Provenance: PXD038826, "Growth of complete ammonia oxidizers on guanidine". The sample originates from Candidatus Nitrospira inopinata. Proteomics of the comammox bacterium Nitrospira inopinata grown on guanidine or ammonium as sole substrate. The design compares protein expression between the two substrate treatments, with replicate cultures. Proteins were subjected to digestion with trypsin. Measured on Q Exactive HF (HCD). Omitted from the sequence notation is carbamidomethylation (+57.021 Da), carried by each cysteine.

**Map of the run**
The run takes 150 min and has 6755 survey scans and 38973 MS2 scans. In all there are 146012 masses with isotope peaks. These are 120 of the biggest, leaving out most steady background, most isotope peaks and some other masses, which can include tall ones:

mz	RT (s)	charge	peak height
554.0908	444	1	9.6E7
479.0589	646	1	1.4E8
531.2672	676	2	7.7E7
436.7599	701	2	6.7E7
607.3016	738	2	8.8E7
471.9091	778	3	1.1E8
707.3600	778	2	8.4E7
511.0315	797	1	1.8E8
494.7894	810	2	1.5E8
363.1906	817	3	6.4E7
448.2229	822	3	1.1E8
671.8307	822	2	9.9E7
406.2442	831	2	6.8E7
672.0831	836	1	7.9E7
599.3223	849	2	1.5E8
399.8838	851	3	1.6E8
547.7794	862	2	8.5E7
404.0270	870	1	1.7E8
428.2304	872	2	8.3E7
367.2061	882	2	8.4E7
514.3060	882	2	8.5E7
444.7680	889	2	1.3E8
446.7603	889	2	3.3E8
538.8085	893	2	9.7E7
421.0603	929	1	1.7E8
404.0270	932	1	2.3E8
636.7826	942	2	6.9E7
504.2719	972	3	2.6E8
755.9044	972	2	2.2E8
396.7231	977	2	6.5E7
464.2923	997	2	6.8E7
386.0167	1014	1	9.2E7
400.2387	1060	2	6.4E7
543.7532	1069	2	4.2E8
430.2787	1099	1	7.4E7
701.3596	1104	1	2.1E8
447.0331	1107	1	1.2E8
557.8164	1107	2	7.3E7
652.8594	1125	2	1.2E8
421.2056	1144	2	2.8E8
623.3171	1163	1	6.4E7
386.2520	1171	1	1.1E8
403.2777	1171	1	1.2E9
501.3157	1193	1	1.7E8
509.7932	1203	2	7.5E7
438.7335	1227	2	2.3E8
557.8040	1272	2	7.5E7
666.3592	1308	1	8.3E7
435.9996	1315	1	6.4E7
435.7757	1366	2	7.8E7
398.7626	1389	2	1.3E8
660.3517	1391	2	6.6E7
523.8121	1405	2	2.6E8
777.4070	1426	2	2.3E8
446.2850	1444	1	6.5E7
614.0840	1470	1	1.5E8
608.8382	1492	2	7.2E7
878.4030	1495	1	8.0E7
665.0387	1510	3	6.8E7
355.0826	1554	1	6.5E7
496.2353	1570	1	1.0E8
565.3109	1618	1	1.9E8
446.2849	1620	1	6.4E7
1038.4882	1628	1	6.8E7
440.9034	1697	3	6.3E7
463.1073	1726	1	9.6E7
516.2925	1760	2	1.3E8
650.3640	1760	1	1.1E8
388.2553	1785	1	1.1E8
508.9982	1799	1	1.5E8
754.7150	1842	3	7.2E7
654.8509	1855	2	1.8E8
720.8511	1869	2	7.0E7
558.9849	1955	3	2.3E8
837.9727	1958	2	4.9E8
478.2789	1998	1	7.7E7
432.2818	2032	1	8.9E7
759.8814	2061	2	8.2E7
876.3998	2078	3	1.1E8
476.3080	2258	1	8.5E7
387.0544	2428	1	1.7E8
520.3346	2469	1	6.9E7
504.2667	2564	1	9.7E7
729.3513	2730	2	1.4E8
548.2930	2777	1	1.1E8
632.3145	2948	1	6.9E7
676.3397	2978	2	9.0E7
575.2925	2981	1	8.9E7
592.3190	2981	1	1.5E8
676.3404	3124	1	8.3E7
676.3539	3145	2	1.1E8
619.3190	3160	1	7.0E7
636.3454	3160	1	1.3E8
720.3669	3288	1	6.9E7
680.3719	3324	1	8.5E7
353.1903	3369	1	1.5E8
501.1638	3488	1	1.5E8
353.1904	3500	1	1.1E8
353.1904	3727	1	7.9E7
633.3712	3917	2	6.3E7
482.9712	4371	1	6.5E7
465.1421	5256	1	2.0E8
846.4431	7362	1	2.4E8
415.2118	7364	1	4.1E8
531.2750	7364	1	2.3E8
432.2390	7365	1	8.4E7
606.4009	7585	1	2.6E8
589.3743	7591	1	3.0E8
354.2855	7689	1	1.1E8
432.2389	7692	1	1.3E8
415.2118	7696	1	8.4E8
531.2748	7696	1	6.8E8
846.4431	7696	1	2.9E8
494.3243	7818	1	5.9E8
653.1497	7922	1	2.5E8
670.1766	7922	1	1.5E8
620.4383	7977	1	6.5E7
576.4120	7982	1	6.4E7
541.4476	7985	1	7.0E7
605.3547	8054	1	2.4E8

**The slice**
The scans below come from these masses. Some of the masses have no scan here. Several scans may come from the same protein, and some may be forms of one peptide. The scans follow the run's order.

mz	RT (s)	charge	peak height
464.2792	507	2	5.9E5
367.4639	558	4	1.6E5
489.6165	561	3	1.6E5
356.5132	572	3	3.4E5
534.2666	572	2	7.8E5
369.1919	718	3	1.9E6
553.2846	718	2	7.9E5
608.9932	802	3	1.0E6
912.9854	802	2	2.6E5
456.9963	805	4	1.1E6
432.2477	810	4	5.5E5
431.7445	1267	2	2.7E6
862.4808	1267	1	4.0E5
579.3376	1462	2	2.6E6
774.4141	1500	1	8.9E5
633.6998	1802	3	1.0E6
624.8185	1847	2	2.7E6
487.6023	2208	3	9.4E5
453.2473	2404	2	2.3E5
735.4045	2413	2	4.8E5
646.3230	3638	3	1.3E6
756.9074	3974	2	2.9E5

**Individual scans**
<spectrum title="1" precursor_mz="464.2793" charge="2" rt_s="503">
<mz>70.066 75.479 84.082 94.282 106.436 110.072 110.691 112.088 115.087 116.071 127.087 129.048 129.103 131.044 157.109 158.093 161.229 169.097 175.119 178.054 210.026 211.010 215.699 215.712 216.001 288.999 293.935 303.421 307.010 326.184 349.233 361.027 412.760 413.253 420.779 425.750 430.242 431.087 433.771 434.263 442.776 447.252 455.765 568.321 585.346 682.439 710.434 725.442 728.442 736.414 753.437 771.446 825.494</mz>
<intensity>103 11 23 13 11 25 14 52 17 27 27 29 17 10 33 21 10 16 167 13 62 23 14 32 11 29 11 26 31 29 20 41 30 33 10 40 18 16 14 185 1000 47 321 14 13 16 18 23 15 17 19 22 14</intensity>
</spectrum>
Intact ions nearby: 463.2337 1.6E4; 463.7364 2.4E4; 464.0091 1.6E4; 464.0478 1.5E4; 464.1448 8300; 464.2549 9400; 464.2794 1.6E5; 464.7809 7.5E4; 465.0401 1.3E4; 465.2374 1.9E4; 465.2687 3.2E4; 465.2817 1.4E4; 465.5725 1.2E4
Best hit: RAVK(carb)SPAR - 0.50; else (carb)-RAVKSPAR - 0.20
Source protein: Putative Oligoendopeptidase F (NITINOP_3281, A0A0S4KY07, Candidatus Nitrospira), if the peptide is right
Ion assignments (best match): [(175.119, "y1"), (430.242, "y4"), (771.446, "y7"), (585.346, "b5"), (753.437, "b7"), (157.109, "y1-H2O"), (158.093, "y1-NH3"), (326.184, "y3-NH3"), (568.321, "b5-NH3"), (736.414, "b7-NH3"), (725.442, "a7"), (455.765, "p-NH3++"), (70.066, "imm. P"), (112.088, "imm. R-NH3")]

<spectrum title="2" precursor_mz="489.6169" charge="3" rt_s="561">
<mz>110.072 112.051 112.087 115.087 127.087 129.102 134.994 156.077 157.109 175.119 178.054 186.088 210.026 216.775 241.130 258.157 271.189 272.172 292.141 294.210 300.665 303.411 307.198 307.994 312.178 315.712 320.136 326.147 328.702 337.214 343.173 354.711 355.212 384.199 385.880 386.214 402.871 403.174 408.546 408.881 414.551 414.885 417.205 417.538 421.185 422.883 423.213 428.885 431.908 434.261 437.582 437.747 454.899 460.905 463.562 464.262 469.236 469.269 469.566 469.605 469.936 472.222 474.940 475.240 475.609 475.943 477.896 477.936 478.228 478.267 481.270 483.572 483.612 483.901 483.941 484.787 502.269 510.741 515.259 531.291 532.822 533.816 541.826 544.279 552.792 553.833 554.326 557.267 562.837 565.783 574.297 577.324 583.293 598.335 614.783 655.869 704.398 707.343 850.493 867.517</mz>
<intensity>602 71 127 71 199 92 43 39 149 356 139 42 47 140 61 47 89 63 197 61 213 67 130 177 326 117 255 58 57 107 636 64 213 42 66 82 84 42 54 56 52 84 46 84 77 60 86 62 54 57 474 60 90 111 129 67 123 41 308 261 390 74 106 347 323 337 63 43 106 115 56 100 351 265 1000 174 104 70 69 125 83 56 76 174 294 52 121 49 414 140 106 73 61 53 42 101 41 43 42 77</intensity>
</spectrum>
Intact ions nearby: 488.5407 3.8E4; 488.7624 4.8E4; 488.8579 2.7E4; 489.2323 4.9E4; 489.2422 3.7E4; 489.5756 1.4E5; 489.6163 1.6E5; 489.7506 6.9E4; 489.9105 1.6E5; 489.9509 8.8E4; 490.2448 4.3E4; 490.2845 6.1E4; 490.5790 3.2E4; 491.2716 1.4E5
Best hit: RADTRPIAGTRPR - 0.70
Source protein: Anthranilate synthase component 1 (trpE, A0A0S4KST0, Candidatus Nitrospira), if the peptide is right
Ion assignments: [(175.119, "y1"), (272.172, "y2"), (867.517, "y8"), (434.261, "y8++"), (562.837, "y10++"), (655.869, "y12++"), (437.582, "y12+++"), (343.173, "b3"), (300.665, "b5++"), (598.335, "b11++"), (157.109, "y1-H2O"), (850.493, "y8-NH3"), (553.833, "y10-H2O++"), (554.326, "y10-NH3++"), (326.147, "b3-NH3"), (583.293, "b5-NH3"), (483.612, "p-H2O+++"), (483.941, "p-NH3+++"), (355.212, "int(TRP)"), (386.214, "int(AGTR)"), (112.087, "imm. R-NH3")]

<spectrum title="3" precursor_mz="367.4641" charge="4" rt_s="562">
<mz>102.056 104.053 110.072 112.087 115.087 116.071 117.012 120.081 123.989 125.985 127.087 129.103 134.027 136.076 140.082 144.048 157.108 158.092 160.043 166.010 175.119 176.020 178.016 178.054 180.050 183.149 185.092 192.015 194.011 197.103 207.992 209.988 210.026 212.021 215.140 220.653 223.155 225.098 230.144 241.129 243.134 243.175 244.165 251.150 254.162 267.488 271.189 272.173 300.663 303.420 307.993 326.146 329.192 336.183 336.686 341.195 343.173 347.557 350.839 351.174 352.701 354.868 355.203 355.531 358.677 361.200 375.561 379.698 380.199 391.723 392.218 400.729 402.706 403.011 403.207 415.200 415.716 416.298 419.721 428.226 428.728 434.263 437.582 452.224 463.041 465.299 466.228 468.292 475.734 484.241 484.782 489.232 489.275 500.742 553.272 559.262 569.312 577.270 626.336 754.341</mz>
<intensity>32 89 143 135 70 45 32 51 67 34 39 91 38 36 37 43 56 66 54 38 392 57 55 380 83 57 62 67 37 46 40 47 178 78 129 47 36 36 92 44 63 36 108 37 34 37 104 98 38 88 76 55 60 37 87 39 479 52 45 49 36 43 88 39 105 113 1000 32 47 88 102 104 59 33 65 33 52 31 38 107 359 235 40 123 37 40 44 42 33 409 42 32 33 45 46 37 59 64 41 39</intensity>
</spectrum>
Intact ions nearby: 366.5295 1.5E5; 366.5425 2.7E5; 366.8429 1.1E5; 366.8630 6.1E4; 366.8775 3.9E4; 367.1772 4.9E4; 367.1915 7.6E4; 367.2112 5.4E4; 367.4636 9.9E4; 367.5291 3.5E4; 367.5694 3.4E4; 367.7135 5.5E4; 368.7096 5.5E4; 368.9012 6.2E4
Best hit: RADTRPIAGTRPR - 0.50
Source protein: Anthranilate synthase component 1 (trpE, A0A0S4KST0, Candidatus Nitrospira), if the peptide is right
Ion assignments: [(175.119, "y1"), (272.173, "y2"), (329.192, "y6++"), (434.263, "y8++"), (375.561, "y10+++"), (437.582, "y12+++"), (343.173, "b3"), (300.663, "b5++"), (157.108, "y1-H2O"), (158.092, "y1-NH3"), (254.162, "y2-H2O"), (569.312, "y5-NH3"), (326.146, "b3-NH3"), (468.292, "int(TRPI)"), (112.087, "imm. R-NH3")]

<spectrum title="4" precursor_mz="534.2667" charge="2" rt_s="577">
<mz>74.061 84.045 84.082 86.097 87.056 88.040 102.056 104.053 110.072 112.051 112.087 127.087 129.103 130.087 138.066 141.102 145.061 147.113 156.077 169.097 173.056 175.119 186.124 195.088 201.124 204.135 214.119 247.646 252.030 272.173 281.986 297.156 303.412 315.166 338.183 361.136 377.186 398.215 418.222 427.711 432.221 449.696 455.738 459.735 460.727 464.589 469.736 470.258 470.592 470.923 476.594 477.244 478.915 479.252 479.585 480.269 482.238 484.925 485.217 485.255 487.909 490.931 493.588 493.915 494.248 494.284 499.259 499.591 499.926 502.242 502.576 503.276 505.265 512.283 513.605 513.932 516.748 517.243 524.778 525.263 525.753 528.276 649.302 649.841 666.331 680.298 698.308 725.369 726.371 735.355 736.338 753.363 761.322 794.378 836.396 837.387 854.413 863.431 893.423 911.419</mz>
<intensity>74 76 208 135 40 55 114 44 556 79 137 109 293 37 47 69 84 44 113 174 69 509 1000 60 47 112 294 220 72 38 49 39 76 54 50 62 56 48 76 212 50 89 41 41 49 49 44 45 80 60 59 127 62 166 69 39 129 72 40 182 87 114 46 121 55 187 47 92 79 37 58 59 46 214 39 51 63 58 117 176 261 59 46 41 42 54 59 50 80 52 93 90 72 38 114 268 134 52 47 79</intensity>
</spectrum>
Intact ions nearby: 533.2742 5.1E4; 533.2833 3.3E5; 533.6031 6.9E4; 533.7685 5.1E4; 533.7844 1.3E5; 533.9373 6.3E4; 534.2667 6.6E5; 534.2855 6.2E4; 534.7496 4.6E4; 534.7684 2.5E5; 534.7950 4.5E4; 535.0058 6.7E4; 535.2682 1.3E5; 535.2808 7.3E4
Best hit: NVTSGDYRR - 0.85
Source protein: dTDP-glucose 4,6-dehydratase (rmlB, A0A0S4L0D3, Candidatus Nitrospira)
Ion assignments: [(175.119, "y1"), (494.284, "y3"), (666.331, "y5"), (753.363, "y6"), (377.186, "y6++"), (854.413, "y7"), (427.711, "y7++"), (477.244, "y8++"), (214.119, "b2"), (315.166, "b3"), (649.302, "y5-NH3"), (735.355, "y6-H2O"), (736.338, "y6-NH3"), (836.396, "y7-H2O"), (837.387, "y7-NH3"), (297.156, "b3-H2O"), (87.056, "a1"), (186.124, "a2"), (525.263, "p-H2O++"), (525.753, "p-NH3++"), (361.136, "int(TSGD)"), (74.061, "imm. T"), (88.040, "imm. D"), (112.087, "imm. R-NH3")]

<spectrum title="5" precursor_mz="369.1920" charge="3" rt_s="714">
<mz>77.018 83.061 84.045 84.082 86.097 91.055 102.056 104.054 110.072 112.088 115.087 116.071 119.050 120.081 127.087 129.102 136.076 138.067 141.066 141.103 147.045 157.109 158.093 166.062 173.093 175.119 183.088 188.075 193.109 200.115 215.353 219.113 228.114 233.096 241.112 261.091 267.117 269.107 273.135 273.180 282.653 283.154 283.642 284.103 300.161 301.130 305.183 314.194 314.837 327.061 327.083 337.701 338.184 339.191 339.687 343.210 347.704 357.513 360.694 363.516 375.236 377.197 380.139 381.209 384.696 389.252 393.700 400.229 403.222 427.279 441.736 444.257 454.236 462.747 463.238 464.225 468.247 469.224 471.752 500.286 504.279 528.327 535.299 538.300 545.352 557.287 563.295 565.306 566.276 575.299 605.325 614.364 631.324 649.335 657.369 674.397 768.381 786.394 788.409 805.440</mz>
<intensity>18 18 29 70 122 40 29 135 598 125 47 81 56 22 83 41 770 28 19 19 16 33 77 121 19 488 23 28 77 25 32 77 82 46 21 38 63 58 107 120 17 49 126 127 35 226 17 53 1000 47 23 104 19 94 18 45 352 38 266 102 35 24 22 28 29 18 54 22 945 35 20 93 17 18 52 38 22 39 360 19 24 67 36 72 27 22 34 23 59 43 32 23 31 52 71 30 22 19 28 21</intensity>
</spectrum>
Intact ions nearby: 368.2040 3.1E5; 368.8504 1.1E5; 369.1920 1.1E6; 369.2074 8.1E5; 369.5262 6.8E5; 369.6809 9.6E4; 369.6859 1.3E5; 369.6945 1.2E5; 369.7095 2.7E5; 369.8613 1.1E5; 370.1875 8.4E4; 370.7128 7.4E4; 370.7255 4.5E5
Best hit: YHMETIRR - 0.99
Source protein: Putative Oligoendopeptidase F (NITINOP_3281, A0A0S4KY07, Candidatus Nitrospira)
Ion assignments: [(175.119, "y1"), (545.352, "y4"), (273.180, "y4++"), (674.397, "y5"), (337.701, "y5++"), (805.440, "y6"), (403.222, "y6++"), (471.752, "y7++"), (314.837, "y7+++"), (301.130, "b2"), (157.109, "y1-H2O"), (158.093, "y1-NH3"), (314.194, "y2-NH3"), (427.279, "y3-NH3"), (528.327, "y4-NH3"), (657.369, "y5-NH3"), (788.409, "y6-NH3"), (462.747, "y7-H2O++"), (463.238, "y7-NH3++"), (273.135, "a2"), (363.516, "p-NH3+++"), (233.096, "int(ME-CO)"), (241.112, "int(HM-CO)"), (261.091, "int(ME)"), (269.107, "int(HM)"), (500.286, "int(ETIR)"), (84.045, "imm. E-H2O"), (86.097, "imm. L/I"), (102.056, "imm. E"), (104.054, "imm. M"), (110.072, "imm. H"), (112.088, "imm. R-NH3"), (136.076, "imm. Y")]

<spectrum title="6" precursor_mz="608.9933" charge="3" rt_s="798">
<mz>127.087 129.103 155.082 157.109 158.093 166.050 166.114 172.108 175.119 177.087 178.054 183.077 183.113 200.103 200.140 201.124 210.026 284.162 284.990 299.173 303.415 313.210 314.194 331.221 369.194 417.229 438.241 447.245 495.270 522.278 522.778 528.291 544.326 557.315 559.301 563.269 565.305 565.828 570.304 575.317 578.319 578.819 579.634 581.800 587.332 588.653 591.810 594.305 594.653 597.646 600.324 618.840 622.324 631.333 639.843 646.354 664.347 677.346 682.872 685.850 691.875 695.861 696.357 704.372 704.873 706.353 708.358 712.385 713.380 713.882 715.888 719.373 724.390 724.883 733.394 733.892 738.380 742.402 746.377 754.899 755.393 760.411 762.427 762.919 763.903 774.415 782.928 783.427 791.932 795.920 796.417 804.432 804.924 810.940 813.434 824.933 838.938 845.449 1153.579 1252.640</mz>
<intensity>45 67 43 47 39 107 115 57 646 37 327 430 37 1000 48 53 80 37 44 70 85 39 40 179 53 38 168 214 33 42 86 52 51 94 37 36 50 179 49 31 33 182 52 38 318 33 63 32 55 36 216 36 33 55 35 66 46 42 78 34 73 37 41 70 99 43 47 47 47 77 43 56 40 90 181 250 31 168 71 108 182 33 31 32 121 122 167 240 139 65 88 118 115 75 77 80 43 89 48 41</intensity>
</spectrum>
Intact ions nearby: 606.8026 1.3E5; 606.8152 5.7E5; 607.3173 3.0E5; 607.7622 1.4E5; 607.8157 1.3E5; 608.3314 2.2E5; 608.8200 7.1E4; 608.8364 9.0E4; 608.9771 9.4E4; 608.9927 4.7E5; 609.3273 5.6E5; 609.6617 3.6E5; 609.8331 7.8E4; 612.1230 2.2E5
Best hit: AQVTFVK(carb)DRPGHDRR - 0.85
Source protein: dTDP-glucose 4,6-dehydratase (rmlB, A0A0S4L0D3, Candidatus Nitrospira)
Ion assignments: [(175.119, "y1"), (331.221, "y2"), (166.114, "y2++"), (369.194, "y6++"), (447.245, "y7++"), (639.843, "y10++"), (713.380, "y11++"), (763.903, "y12++"), (813.434, "y13++"), (200.103, "b2"), (299.173, "b3"), (646.354, "b6"), (157.109, "y1-H2O"), (158.093, "y1-NH3"), (313.210, "y2-H2O"), (314.194, "y2-NH3"), (622.324, "y5-H2O"), (719.373, "y6-H2O"), (438.241, "y7-H2O++"), (581.800, "y9-NH3++"), (631.333, "y10-NH3++"), (704.372, "y11-H2O++"), (754.899, "y12-H2O++"), (755.393, "y12-NH3++"), (804.432, "y13-H2O++"), (804.924, "y13-NH3++"), (183.077, "b2-NH3"), (172.108, "a2"), (127.087, "int(PG-CO)"), (155.082, "int(PG)"), (183.113, "int(VT-H2O)"), (201.124, "int(VT)"), (563.269, "int(PGHDR)"), (704.873, "y11-H2O++ isotope"), (713.882, "y11++ isotope")]

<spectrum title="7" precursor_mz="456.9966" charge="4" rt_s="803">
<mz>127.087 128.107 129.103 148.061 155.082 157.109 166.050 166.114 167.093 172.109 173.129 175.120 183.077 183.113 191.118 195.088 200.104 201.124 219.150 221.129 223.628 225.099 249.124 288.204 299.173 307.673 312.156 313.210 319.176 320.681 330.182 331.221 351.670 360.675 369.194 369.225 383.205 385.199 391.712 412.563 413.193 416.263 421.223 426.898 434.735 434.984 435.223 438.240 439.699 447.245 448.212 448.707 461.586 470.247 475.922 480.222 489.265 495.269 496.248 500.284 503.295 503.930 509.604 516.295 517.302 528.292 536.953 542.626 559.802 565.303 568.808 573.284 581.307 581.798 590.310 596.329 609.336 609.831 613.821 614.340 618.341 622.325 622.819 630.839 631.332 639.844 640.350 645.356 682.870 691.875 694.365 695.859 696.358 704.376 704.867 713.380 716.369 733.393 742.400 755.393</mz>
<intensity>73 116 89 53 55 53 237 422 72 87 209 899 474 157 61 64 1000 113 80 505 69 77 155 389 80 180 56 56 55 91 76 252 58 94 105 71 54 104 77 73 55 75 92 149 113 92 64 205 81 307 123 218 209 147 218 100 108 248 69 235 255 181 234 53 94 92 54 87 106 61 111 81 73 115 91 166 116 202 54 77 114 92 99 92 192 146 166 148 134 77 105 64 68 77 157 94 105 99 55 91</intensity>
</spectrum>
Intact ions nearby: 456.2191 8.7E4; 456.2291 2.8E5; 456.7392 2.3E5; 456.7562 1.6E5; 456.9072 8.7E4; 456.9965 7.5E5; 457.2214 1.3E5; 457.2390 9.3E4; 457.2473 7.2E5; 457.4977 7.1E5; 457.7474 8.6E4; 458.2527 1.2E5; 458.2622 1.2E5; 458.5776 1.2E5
The same neutral mass as scan 6, at another charge and at about the same time. The peaks in common include that scan's b3, y1, y2, y2++, y6++, y7++, y10++ and y11++.
Best hit: AQVTFVK(carb)DRPGHDRR - 0.85
Source protein: dTDP-glucose 4,6-dehydratase (rmlB, A0A0S4L0D3, Candidatus Nitrospira)
Ion assignments: [(175.120, "y1"), (331.221, "y2"), (166.114, "y2++"), (223.628, "y3++"), (369.194, "y6++"), (447.245, "y7++"), (590.310, "y9++"), (639.844, "y10++"), (426.898, "y10+++"), (713.380, "y11++"), (475.922, "y11+++"), (509.604, "y12+++"), (542.626, "y13+++"), (200.104, "b2"), (299.173, "b3"), (157.109, "y1-H2O"), (313.210, "y2-H2O"), (622.325, "y5-H2O"), (312.156, "y5-NH3++"), (438.240, "y7-H2O++"), (496.248, "y8-NH3++"), (581.307, "y9-H2O++"), (581.798, "y9-NH3++"), (630.839, "y10-H2O++"), (631.332, "y10-NH3++"), (704.376, "y11-H2O++"), (704.867, "y11-NH3++"), (755.393, "y12-NH3++"), (183.077, "b2-NH3"), (172.109, "a2"), (127.087, "int(PG-CO)"), (155.082, "int(PG)"), (167.093, "int(GH-CO)"), (173.129, "int(VT-CO)"), (183.113, "int(VT-H2O)"), (195.088, "int(GH)"), (201.124, "int(VT)"), (221.129, "int(TF-CO)"), (249.124, "int(TF)"), (640.350, "y10++ isotope")]

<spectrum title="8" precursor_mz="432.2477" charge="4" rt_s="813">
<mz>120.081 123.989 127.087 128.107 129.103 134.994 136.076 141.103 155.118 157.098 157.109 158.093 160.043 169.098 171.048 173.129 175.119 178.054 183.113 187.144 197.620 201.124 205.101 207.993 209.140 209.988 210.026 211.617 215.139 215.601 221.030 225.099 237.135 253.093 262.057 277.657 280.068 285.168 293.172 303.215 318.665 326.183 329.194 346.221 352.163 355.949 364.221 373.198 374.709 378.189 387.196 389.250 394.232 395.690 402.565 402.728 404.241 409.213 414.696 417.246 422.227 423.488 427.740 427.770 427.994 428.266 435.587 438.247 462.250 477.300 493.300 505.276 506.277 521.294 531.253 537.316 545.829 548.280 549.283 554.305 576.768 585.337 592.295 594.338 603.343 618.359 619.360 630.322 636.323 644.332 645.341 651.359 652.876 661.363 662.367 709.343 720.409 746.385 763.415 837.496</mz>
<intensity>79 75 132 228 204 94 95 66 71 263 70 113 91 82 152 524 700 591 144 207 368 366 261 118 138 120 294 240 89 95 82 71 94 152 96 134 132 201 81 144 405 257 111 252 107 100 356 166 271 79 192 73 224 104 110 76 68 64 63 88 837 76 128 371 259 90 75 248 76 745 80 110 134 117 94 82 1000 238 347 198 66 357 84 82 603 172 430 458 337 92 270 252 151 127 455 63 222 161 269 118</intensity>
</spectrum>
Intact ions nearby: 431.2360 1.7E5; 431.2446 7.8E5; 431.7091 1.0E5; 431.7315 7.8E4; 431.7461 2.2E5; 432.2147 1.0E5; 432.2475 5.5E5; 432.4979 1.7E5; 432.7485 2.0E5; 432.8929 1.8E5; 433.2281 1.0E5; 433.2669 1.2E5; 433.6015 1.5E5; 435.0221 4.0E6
Best hit: RQHVDHVIRPALER - 0.99
Source protein: Thymidylate kinase (tmk, A0A0S4KVT1, Candidatus Nitrospira)
Ion assignments: [(175.119, "y1"), (417.246, "y3"), (585.337, "y5"), (293.172, "y5++"), (477.300, "y8++"), (545.829, "y9++"), (364.221, "y9+++"), (603.343, "y10++"), (402.565, "y10+++"), (652.876, "y11++"), (435.587, "y11+++"), (285.168, "b2"), (422.227, "b3"), (211.617, "b3++"), (521.294, "b4"), (636.323, "b5"), (318.665, "b5++"), (387.196, "b6++"), (157.109, "y1-H2O"), (158.093, "y1-NH3"), (837.496, "y7-NH3"), (537.316, "y9-NH3++"), (594.338, "y10-H2O++"), (378.189, "b6-H2O++"), (394.232, "a3"), (493.300, "a4"), (427.740, "p-H2O++++"), (427.994, "p-NH3++++"), (352.163, "int(HVD)")]

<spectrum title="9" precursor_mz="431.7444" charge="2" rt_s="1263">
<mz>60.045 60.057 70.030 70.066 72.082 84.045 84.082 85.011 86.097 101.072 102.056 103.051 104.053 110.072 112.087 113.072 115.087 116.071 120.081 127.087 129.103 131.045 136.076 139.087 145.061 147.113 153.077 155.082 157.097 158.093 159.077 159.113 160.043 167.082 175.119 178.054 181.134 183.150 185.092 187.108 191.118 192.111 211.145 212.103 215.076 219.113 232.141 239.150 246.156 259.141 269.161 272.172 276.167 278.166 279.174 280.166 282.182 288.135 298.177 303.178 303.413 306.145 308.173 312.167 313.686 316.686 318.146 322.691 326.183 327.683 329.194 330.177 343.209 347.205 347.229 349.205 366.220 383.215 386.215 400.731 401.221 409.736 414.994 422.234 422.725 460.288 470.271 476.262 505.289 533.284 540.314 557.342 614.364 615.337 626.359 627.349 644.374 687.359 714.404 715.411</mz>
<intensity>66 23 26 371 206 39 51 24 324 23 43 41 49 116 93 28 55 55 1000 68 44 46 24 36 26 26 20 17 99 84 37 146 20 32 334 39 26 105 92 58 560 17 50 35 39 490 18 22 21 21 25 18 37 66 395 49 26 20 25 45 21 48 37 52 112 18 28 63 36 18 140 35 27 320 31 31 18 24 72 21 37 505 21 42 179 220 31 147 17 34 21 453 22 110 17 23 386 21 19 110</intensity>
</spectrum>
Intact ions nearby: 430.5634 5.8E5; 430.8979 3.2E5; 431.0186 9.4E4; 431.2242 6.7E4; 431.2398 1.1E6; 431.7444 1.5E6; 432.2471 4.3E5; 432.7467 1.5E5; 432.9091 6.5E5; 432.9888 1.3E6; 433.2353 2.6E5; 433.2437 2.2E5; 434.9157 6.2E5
Best hit: FASPIATR - 0.99
Source protein: Putative Oligoendopeptidase F (NITINOP_3281, A0A0S4KY07, Candidatus Nitrospira)
Ion assignments: [(175.119, "y1"), (276.167, "y2"), (347.205, "y3"), (460.288, "y4"), (557.342, "y5"), (279.174, "y5++"), (644.374, "y6"), (322.691, "y6++"), (715.411, "y7"), (219.113, "b2"), (306.145, "b3"), (158.093, "y1-NH3"), (259.141, "y2-NH3"), (329.194, "y3-H2O"), (330.177, "y3-NH3"), (540.314, "y5-NH3"), (626.359, "y6-H2O"), (627.349, "y6-NH3"), (313.686, "y6-H2O++"), (349.205, "y7-H2O++"), (288.135, "b3-H2O"), (191.118, "a2"), (157.097, "int(SP-CO)"), (159.077, "int(AS)"), (167.082, "int(SP-H2O)"), (183.150, "int(PI-CO)"), (185.092, "int(SP)"), (211.145, "int(PI)"), (280.166, "int(SPI-H2O)"), (282.182, "int(PIA)"), (298.177, "int(SPI)"), (60.045, "imm. S"), (70.066, "imm. P"), (86.097, "imm. L/I"), (112.087, "imm. R-NH3"), (120.081, "imm. F")]

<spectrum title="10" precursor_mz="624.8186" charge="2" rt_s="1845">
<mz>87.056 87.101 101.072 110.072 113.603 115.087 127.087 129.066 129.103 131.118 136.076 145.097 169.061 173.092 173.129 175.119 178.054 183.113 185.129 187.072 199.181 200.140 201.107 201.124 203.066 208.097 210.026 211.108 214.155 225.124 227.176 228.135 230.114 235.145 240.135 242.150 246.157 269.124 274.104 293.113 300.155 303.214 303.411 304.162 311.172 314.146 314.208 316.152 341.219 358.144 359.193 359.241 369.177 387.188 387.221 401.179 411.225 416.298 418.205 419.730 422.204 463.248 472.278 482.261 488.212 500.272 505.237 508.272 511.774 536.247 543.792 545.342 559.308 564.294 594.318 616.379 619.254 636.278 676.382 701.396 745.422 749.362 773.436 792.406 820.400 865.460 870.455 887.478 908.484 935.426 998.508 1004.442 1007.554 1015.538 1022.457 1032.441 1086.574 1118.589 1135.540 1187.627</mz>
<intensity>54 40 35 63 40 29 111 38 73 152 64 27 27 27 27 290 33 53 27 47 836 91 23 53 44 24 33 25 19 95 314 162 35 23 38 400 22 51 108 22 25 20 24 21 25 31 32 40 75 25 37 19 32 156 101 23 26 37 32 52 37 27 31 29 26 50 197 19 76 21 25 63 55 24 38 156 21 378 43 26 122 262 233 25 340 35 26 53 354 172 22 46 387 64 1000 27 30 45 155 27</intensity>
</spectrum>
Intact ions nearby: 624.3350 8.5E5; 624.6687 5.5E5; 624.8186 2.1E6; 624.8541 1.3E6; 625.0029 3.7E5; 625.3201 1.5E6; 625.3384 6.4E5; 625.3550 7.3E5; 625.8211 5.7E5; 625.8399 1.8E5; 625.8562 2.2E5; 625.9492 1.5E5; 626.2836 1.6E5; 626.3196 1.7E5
Best hit: ILSDALMSNER - 0.99
Source protein: Putative Oligoendopeptidase F (NITINOP_3281, A0A0S4KY07, Candidatus Nitrospira)
Ion assignments: [(175.119, "y1"), (304.162, "y2"), (418.205, "y3"), (505.237, "y4"), (636.278, "y5"), (749.362, "y6"), (820.400, "y7"), (935.426, "y8"), (1022.457, "y9"), (1135.540, "y10"), (227.176, "b2"), (314.208, "b3"), (500.272, "b5"), (401.179, "y3-NH3"), (488.212, "y4-NH3"), (619.254, "y5-NH3"), (1004.442, "y9-H2O"), (411.225, "b4-H2O"), (482.261, "b5-H2O"), (199.181, "a2"), (472.278, "a5"), (173.129, "int(LS-CO)"), (183.113, "int(LS-H2O)"), (185.129, "int(AL)"), (187.072, "int(DA)"), (201.124, "int(LS)"), (203.066, "int(SD)"), (274.104, "int(SDA)"), (300.155, "int(DAL)"), (316.152, "int(LSD)"), (387.188, "int(LSDA)"), (87.056, "imm. N")]

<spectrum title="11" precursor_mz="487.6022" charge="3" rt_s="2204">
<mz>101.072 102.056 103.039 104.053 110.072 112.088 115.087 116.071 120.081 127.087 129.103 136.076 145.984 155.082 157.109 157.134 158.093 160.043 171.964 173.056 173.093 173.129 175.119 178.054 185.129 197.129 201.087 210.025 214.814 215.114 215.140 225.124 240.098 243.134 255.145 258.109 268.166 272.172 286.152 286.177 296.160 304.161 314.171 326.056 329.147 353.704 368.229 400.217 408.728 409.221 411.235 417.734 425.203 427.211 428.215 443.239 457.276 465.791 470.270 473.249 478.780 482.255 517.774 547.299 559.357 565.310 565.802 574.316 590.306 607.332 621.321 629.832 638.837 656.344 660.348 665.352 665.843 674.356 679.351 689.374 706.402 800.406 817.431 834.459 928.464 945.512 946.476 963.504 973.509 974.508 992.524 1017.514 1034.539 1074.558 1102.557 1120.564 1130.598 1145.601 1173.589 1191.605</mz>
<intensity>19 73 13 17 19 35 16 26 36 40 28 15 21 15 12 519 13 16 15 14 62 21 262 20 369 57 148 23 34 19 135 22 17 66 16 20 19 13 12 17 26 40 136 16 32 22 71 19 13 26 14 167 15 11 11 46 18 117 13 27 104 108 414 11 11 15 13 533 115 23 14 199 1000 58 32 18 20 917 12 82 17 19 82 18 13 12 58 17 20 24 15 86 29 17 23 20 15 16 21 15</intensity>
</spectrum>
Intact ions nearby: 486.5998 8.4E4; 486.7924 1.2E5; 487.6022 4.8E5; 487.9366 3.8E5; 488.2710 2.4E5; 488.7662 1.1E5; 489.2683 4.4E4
Best hit: LAELAEQVFRER - 0.99
Source protein: Putative Oligoendopeptidase F (NITINOP_3281, A0A0S4KY07, Candidatus Nitrospira)
Ion assignments: [(175.119, "y1"), (304.161, "y2"), (607.332, "y4"), (706.402, "y5"), (353.704, "y5++"), (834.459, "y6"), (417.734, "y6++"), (963.504, "y7"), (482.255, "y7++"), (1034.539, "y8"), (517.774, "y8++"), (574.316, "y9++"), (638.837, "y10++"), (674.356, "y11++"), (185.129, "b2"), (314.171, "b3"), (157.109, "y1-H2O"), (158.093, "y1-NH3"), (286.152, "y2-H2O"), (443.239, "y3-NH3"), (590.306, "y4-NH3"), (689.374, "y5-NH3"), (817.431, "y6-NH3"), (408.728, "y6-H2O++"), (409.221, "y6-NH3++"), (946.476, "y7-NH3"), (473.249, "y7-H2O++"), (1017.514, "y8-NH3"), (1130.598, "y9-NH3"), (565.310, "y9-H2O++"), (565.802, "y9-NH3++"), (629.832, "y10-H2O++"), (665.352, "y11-H2O++"), (665.843, "y11-NH3++"), (296.160, "b3-H2O"), (157.134, "a2"), (286.177, "a3"), (173.093, "int(AE-CO)"), (201.087, "int(AE)"), (215.140, "int(EL-CO)"), (225.124, "int(EL-H2O)"), (240.098, "int(EQ-H2O)"), (243.134, "int(EL)"), (258.109, "int(EQ)"), (329.147, "int(AEQ)"), (428.215, "int(AEQV)"), (101.072, "imm. Q"), (102.056, "imm. E"), (112.088, "imm. R-NH3"), (120.081, "imm. F")]

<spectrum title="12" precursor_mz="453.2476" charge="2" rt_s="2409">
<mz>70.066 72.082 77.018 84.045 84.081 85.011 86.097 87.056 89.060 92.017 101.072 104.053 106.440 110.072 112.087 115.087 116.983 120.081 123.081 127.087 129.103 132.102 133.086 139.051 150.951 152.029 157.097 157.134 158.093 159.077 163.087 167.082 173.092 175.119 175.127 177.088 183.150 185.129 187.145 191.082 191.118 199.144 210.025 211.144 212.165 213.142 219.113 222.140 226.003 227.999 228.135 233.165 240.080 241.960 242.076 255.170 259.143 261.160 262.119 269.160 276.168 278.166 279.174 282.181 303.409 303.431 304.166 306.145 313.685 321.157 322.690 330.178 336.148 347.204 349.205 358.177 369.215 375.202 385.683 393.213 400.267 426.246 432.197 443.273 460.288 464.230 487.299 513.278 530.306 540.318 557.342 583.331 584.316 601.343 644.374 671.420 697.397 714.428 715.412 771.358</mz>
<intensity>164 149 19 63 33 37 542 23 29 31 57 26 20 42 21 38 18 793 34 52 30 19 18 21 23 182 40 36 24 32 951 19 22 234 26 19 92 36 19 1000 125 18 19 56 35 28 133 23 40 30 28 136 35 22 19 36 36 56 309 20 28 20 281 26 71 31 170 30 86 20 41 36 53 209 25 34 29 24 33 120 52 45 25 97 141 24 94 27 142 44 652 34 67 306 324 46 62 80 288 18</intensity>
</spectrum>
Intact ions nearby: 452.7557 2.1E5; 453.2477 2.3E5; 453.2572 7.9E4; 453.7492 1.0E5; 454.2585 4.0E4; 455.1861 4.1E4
Compared with scan 9, the neutral mass is about 43.01 Da heavier. Recurring here: that scan's y2, y3, y4, y5, y5++, y6, y6++ and y7. Moved by the same mass: that scan's b2 to 262.119.
Best hit: (carb)-FASPIATR - 0.90
Source protein: Putative Oligoendopeptidase F (NITINOP_3281, A0A0S4KY07, Candidatus Nitrospira)
Ion assignments: [(175.119, "y1"), (276.168, "y2"), (347.204, "y3"), (460.288, "y4"), (557.342, "y5"), (279.174, "y5++"), (644.374, "y6"), (322.690, "y6++"), (715.412, "y7"), (191.082, "b1"), (262.119, "b2"), (158.093, "y1-NH3"), (259.143, "y2-NH3"), (330.178, "y3-NH3"), (540.318, "y5-NH3"), (313.685, "y6-H2O++"), (697.397, "y7-H2O"), (349.205, "y7-H2O++"), (163.087, "a1"), (321.157, "a3"), (157.134, "int(IA-CO)"), (159.077, "int(AS)"), (173.092, "int(AT)"), (183.150, "int(PI-CO)"), (185.129, "int(IA)"), (211.144, "int(PI)"), (282.181, "int(PIA)"), (369.215, "int(ASPI)"), (70.066, "imm. P"), (86.097, "imm. L/I"), (112.087, "imm. R-NH3"), (120.081, "imm. F")]

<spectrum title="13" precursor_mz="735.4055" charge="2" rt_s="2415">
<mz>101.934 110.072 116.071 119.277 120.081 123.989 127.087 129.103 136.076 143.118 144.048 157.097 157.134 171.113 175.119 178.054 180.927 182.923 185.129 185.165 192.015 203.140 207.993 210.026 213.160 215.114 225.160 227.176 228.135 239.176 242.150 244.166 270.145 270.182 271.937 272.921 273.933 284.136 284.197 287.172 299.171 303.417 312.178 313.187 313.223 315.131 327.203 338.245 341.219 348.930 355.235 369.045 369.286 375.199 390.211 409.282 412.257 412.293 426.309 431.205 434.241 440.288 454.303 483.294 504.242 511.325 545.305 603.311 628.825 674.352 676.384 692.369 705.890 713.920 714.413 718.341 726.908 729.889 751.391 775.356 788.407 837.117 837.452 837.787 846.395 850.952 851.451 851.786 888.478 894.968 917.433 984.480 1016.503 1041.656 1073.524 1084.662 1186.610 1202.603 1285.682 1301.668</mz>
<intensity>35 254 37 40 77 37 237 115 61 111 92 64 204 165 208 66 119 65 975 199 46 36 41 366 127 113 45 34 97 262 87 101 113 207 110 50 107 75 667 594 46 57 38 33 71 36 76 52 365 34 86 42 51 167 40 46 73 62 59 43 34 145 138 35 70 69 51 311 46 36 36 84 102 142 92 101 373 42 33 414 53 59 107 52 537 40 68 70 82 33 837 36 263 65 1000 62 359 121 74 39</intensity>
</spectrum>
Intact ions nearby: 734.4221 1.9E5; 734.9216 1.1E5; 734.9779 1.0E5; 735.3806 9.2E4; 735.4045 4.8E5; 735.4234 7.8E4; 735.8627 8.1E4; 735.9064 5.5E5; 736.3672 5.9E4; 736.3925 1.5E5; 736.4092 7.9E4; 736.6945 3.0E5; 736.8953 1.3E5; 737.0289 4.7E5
Best hit: IAVIGVAAGDVEREA - 0.99
Source protein: LpxI family protein (NITINOP_3132, A0A0S4KY33, Candidatus Nitrospira)
Ion assignments: [(375.199, "y3"), (504.242, "y4"), (603.311, "y5"), (718.341, "y6"), (775.356, "y7"), (846.395, "y8"), (917.433, "y9"), (1016.503, "y10"), (1073.524, "y11"), (1186.610, "y12"), (1285.682, "y13"), (185.129, "b2"), (284.197, "b3"), (454.303, "b5"), (157.134, "a2"), (426.309, "a5"), (129.103, "int(GV-CO)"), (143.118, "int(AV-CO)"), (157.097, "int(GV)"), (171.113, "int(AV)"), (185.165, "int(VI-CO)"), (213.160, "int(VI)"), (228.135, "int(GVA)"), (242.150, "int(VAA)"), (270.182, "int(VIG)"), (299.171, "int(GVAA)"), (315.131, "int(AAGD)"), (341.219, "int(AVIG)")]

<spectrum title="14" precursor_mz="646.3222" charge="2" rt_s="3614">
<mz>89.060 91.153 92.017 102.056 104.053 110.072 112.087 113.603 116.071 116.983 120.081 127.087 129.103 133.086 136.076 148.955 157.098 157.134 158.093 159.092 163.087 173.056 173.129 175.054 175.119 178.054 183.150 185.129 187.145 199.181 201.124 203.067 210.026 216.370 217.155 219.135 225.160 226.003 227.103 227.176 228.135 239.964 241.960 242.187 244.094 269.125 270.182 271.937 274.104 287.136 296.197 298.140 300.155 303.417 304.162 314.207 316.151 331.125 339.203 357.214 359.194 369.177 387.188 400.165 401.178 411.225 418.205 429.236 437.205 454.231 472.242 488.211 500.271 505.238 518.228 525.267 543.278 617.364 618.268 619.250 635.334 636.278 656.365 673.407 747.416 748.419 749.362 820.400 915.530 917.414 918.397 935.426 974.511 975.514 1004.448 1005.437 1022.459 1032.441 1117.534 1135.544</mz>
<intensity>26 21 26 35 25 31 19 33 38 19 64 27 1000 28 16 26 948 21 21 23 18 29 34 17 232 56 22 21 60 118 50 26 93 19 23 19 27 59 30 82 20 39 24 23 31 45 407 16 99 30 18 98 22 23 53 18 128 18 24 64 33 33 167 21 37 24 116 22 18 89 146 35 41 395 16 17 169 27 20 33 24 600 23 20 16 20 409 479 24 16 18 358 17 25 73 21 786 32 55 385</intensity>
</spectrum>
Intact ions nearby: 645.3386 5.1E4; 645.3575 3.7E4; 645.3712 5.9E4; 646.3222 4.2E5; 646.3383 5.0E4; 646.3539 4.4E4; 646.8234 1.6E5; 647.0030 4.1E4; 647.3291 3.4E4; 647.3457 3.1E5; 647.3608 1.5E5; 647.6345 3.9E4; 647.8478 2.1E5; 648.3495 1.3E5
Compared with scan 10, the neutral mass is about 43.01 Da heavier. Shared peaks include scan 10's y3, y4, y5, y6, y7, y8, y9 and y10. Shifted by that mass: scan 10's b2 to 270.182, b3 to 357.214, b5 to 543.278.
Best hit: (carb)-ILSDALMSNER - 0.90
Source protein: Putative Oligoendopeptidase F (NITINOP_3281, A0A0S4KY07, Candidatus Nitrospira)
Ion assignments: [(175.119, "y1"), (304.162, "y2"), (418.205, "y3"), (505.238, "y4"), (636.278, "y5"), (749.362, "y6"), (820.400, "y7"), (935.426, "y8"), (1022.459, "y9"), (1135.544, "y10"), (157.098, "b1"), (270.182, "b2"), (357.214, "b3"), (472.242, "b4"), (543.278, "b5"), (656.365, "b6"), (158.093, "y1-NH3"), (287.136, "y2-NH3"), (401.178, "y3-NH3"), (488.211, "y4-NH3"), (618.268, "y5-H2O"), (619.250, "y5-NH3"), (917.414, "y8-H2O"), (918.397, "y8-NH3"), (1004.448, "y9-H2O"), (1005.437, "y9-NH3"), (339.203, "b3-H2O"), (454.231, "b4-H2O"), (525.267, "b5-H2O"), (129.103, "a1"), (242.187, "a2"), (157.134, "int(AL-CO)"), (173.129, "int(LS-CO)"), (185.129, "int(AL)"), (201.124, "int(LS)"), (203.067, "int(SD)"), (244.094, "int(NE)"), (274.104, "int(SDA)"), (298.140, "int(LSD-H2O)"), (300.155, "int(DAL)"), (316.151, "int(LSD)"), (331.125, "int(SNE)"), (387.188, "int(LSDA)"), (102.056, "imm. E"), (104.053, "imm. M"), (112.087, "imm. R-NH3")]

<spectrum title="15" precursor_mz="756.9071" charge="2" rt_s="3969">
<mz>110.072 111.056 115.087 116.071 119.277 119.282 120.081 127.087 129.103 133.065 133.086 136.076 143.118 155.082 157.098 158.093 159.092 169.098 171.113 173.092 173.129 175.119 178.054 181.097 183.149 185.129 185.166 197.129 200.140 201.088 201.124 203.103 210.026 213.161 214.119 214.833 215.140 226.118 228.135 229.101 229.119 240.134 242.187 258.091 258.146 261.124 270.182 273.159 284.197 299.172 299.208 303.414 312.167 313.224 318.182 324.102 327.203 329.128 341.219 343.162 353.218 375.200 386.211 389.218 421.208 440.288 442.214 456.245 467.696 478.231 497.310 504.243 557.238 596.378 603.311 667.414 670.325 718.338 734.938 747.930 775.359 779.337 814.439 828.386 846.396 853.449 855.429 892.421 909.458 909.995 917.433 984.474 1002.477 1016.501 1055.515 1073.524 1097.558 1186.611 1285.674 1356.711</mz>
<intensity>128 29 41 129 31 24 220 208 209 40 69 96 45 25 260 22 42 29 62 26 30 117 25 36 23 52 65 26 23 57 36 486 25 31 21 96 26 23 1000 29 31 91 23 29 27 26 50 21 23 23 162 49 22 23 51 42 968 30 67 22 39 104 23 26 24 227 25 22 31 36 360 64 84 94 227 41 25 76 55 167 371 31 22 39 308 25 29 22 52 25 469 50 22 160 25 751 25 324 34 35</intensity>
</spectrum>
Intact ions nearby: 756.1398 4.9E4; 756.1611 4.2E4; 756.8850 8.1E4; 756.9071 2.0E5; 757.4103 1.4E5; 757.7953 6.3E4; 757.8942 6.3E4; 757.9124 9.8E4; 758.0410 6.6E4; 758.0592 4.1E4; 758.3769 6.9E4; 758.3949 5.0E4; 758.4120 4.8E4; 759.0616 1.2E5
Against scan 13, the neutral mass is about 43.00 Da heavier. Shared peaks include scan 13's y6, y7, y8, y9, y10, y11, y12 and y13. Shifted by that mass: scan 13's b2 to 228.135, b3 to 327.203, b5 to 497.310.
Best hit: (carb)-IAVIGVAAGDVEREA - 0.90
Source protein: LpxI family protein (NITINOP_3132, A0A0S4KY33, Candidatus Nitrospira)
Ion assignments: [(375.200, "y3"), (504.243, "y4"), (603.311, "y5"), (718.338, "y6"), (775.359, "y7"), (846.396, "y8"), (917.433, "y9"), (1016.501, "y10"), (1073.524, "y11"), (1186.611, "y12"), (1285.674, "y13"), (1356.711, "y14"), (157.098, "b1"), (228.135, "b2"), (327.203, "b3"), (440.288, "b4"), (497.310, "b5"), (596.378, "b6"), (667.414, "b7"), (201.088, "y2-H2O"), (828.386, "y8-H2O"), (1055.515, "y11-H2O"), (129.103, "a1"), (200.140, "a2"), (299.208, "a3"), (143.118, "int(AV-CO)"), (171.113, "int(AV)"), (185.166, "int(VI-CO)"), (201.124, "int(VE-CO)"), (213.161, "int(VI)"), (229.119, "int(VE)"), (270.182, "int(VIG)"), (284.197, "int(AVI)"), (299.172, "int(GVAA)"), (341.219, "int(AVIG)"), (343.162, "int(AGDV)")]

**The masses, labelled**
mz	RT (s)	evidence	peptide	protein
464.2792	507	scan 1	RAVK(carb)SPAR (uncertain)	Putative Oligoendopeptidase F (A0A0S4KY07), if the peptide is right
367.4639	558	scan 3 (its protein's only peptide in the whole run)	RADTRPIAGTRPR (only a guess)	trpE, if the peptide is right (rests on one peptide)
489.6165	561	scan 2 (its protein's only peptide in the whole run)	RADTRPIAGTRPR (uncertain)	trpE, if the peptide is right (rests on one peptide)
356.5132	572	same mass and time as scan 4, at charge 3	NVTSGDYRR	rmlB
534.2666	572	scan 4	NVTSGDYRR	rmlB
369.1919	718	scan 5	YHMETIRR	Putative Oligoendopeptidase F (A0A0S4KY07)
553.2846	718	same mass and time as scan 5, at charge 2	YHMETIRR	Putative Oligoendopeptidase F (A0A0S4KY07)
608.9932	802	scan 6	AQVTFVK(carb)DRPGHDRR	rmlB
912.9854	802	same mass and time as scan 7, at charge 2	AQVTFVK(carb)DRPGHDRR	rmlB
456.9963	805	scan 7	AQVTFVK(carb)DRPGHDRR	rmlB
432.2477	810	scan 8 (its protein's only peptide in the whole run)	RQHVDHVIRPALER	tmk (rests on one peptide)
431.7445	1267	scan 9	FASPIATR	Putative Oligoendopeptidase F (A0A0S4KY07)
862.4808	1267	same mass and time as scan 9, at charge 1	FASPIATR	Putative Oligoendopeptidase F (A0A0S4KY07)
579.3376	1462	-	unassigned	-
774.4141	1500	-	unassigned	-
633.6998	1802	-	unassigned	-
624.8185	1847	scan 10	ILSDALMSNER	Putative Oligoendopeptidase F (A0A0S4KY07)
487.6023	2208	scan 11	LAELAEQVFRER	Putative Oligoendopeptidase F (A0A0S4KY07)
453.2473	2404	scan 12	(carb)-FASPIATR	Putative Oligoendopeptidase F (A0A0S4KY07)
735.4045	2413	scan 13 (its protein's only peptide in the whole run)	IAVIGVAAGDVEREA	LpxI family protein (A0A0S4KY33) (rests on one peptide)
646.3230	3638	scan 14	(carb)-ILSDALMSNER	Putative Oligoendopeptidase F (A0A0S4KY07)
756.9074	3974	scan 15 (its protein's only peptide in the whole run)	(carb)-IAVIGVAAGDVEREA	LpxI family protein (A0A0S4KY33) (rests on one peptide)

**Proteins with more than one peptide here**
- Scans 4, 6 and 7: 2 peptides of dTDP-glucose 4,6-dehydratase (rmlB, A0A0S4L0D3, Candidatus Nitrospira). These scans cover residues 314-328 and 368-376 of its 384 residues.
- Scans 5, 9, 10, 11, 12 and 14: 4 peptides of Putative Oligoendopeptidase F (NITINOP_3281, A0A0S4KY07, Candidatus Nitrospira). These scans cover residues 145-152, 257-264, 341-352 and 431-441 of its 601 residues. Scan 1 may belong here too.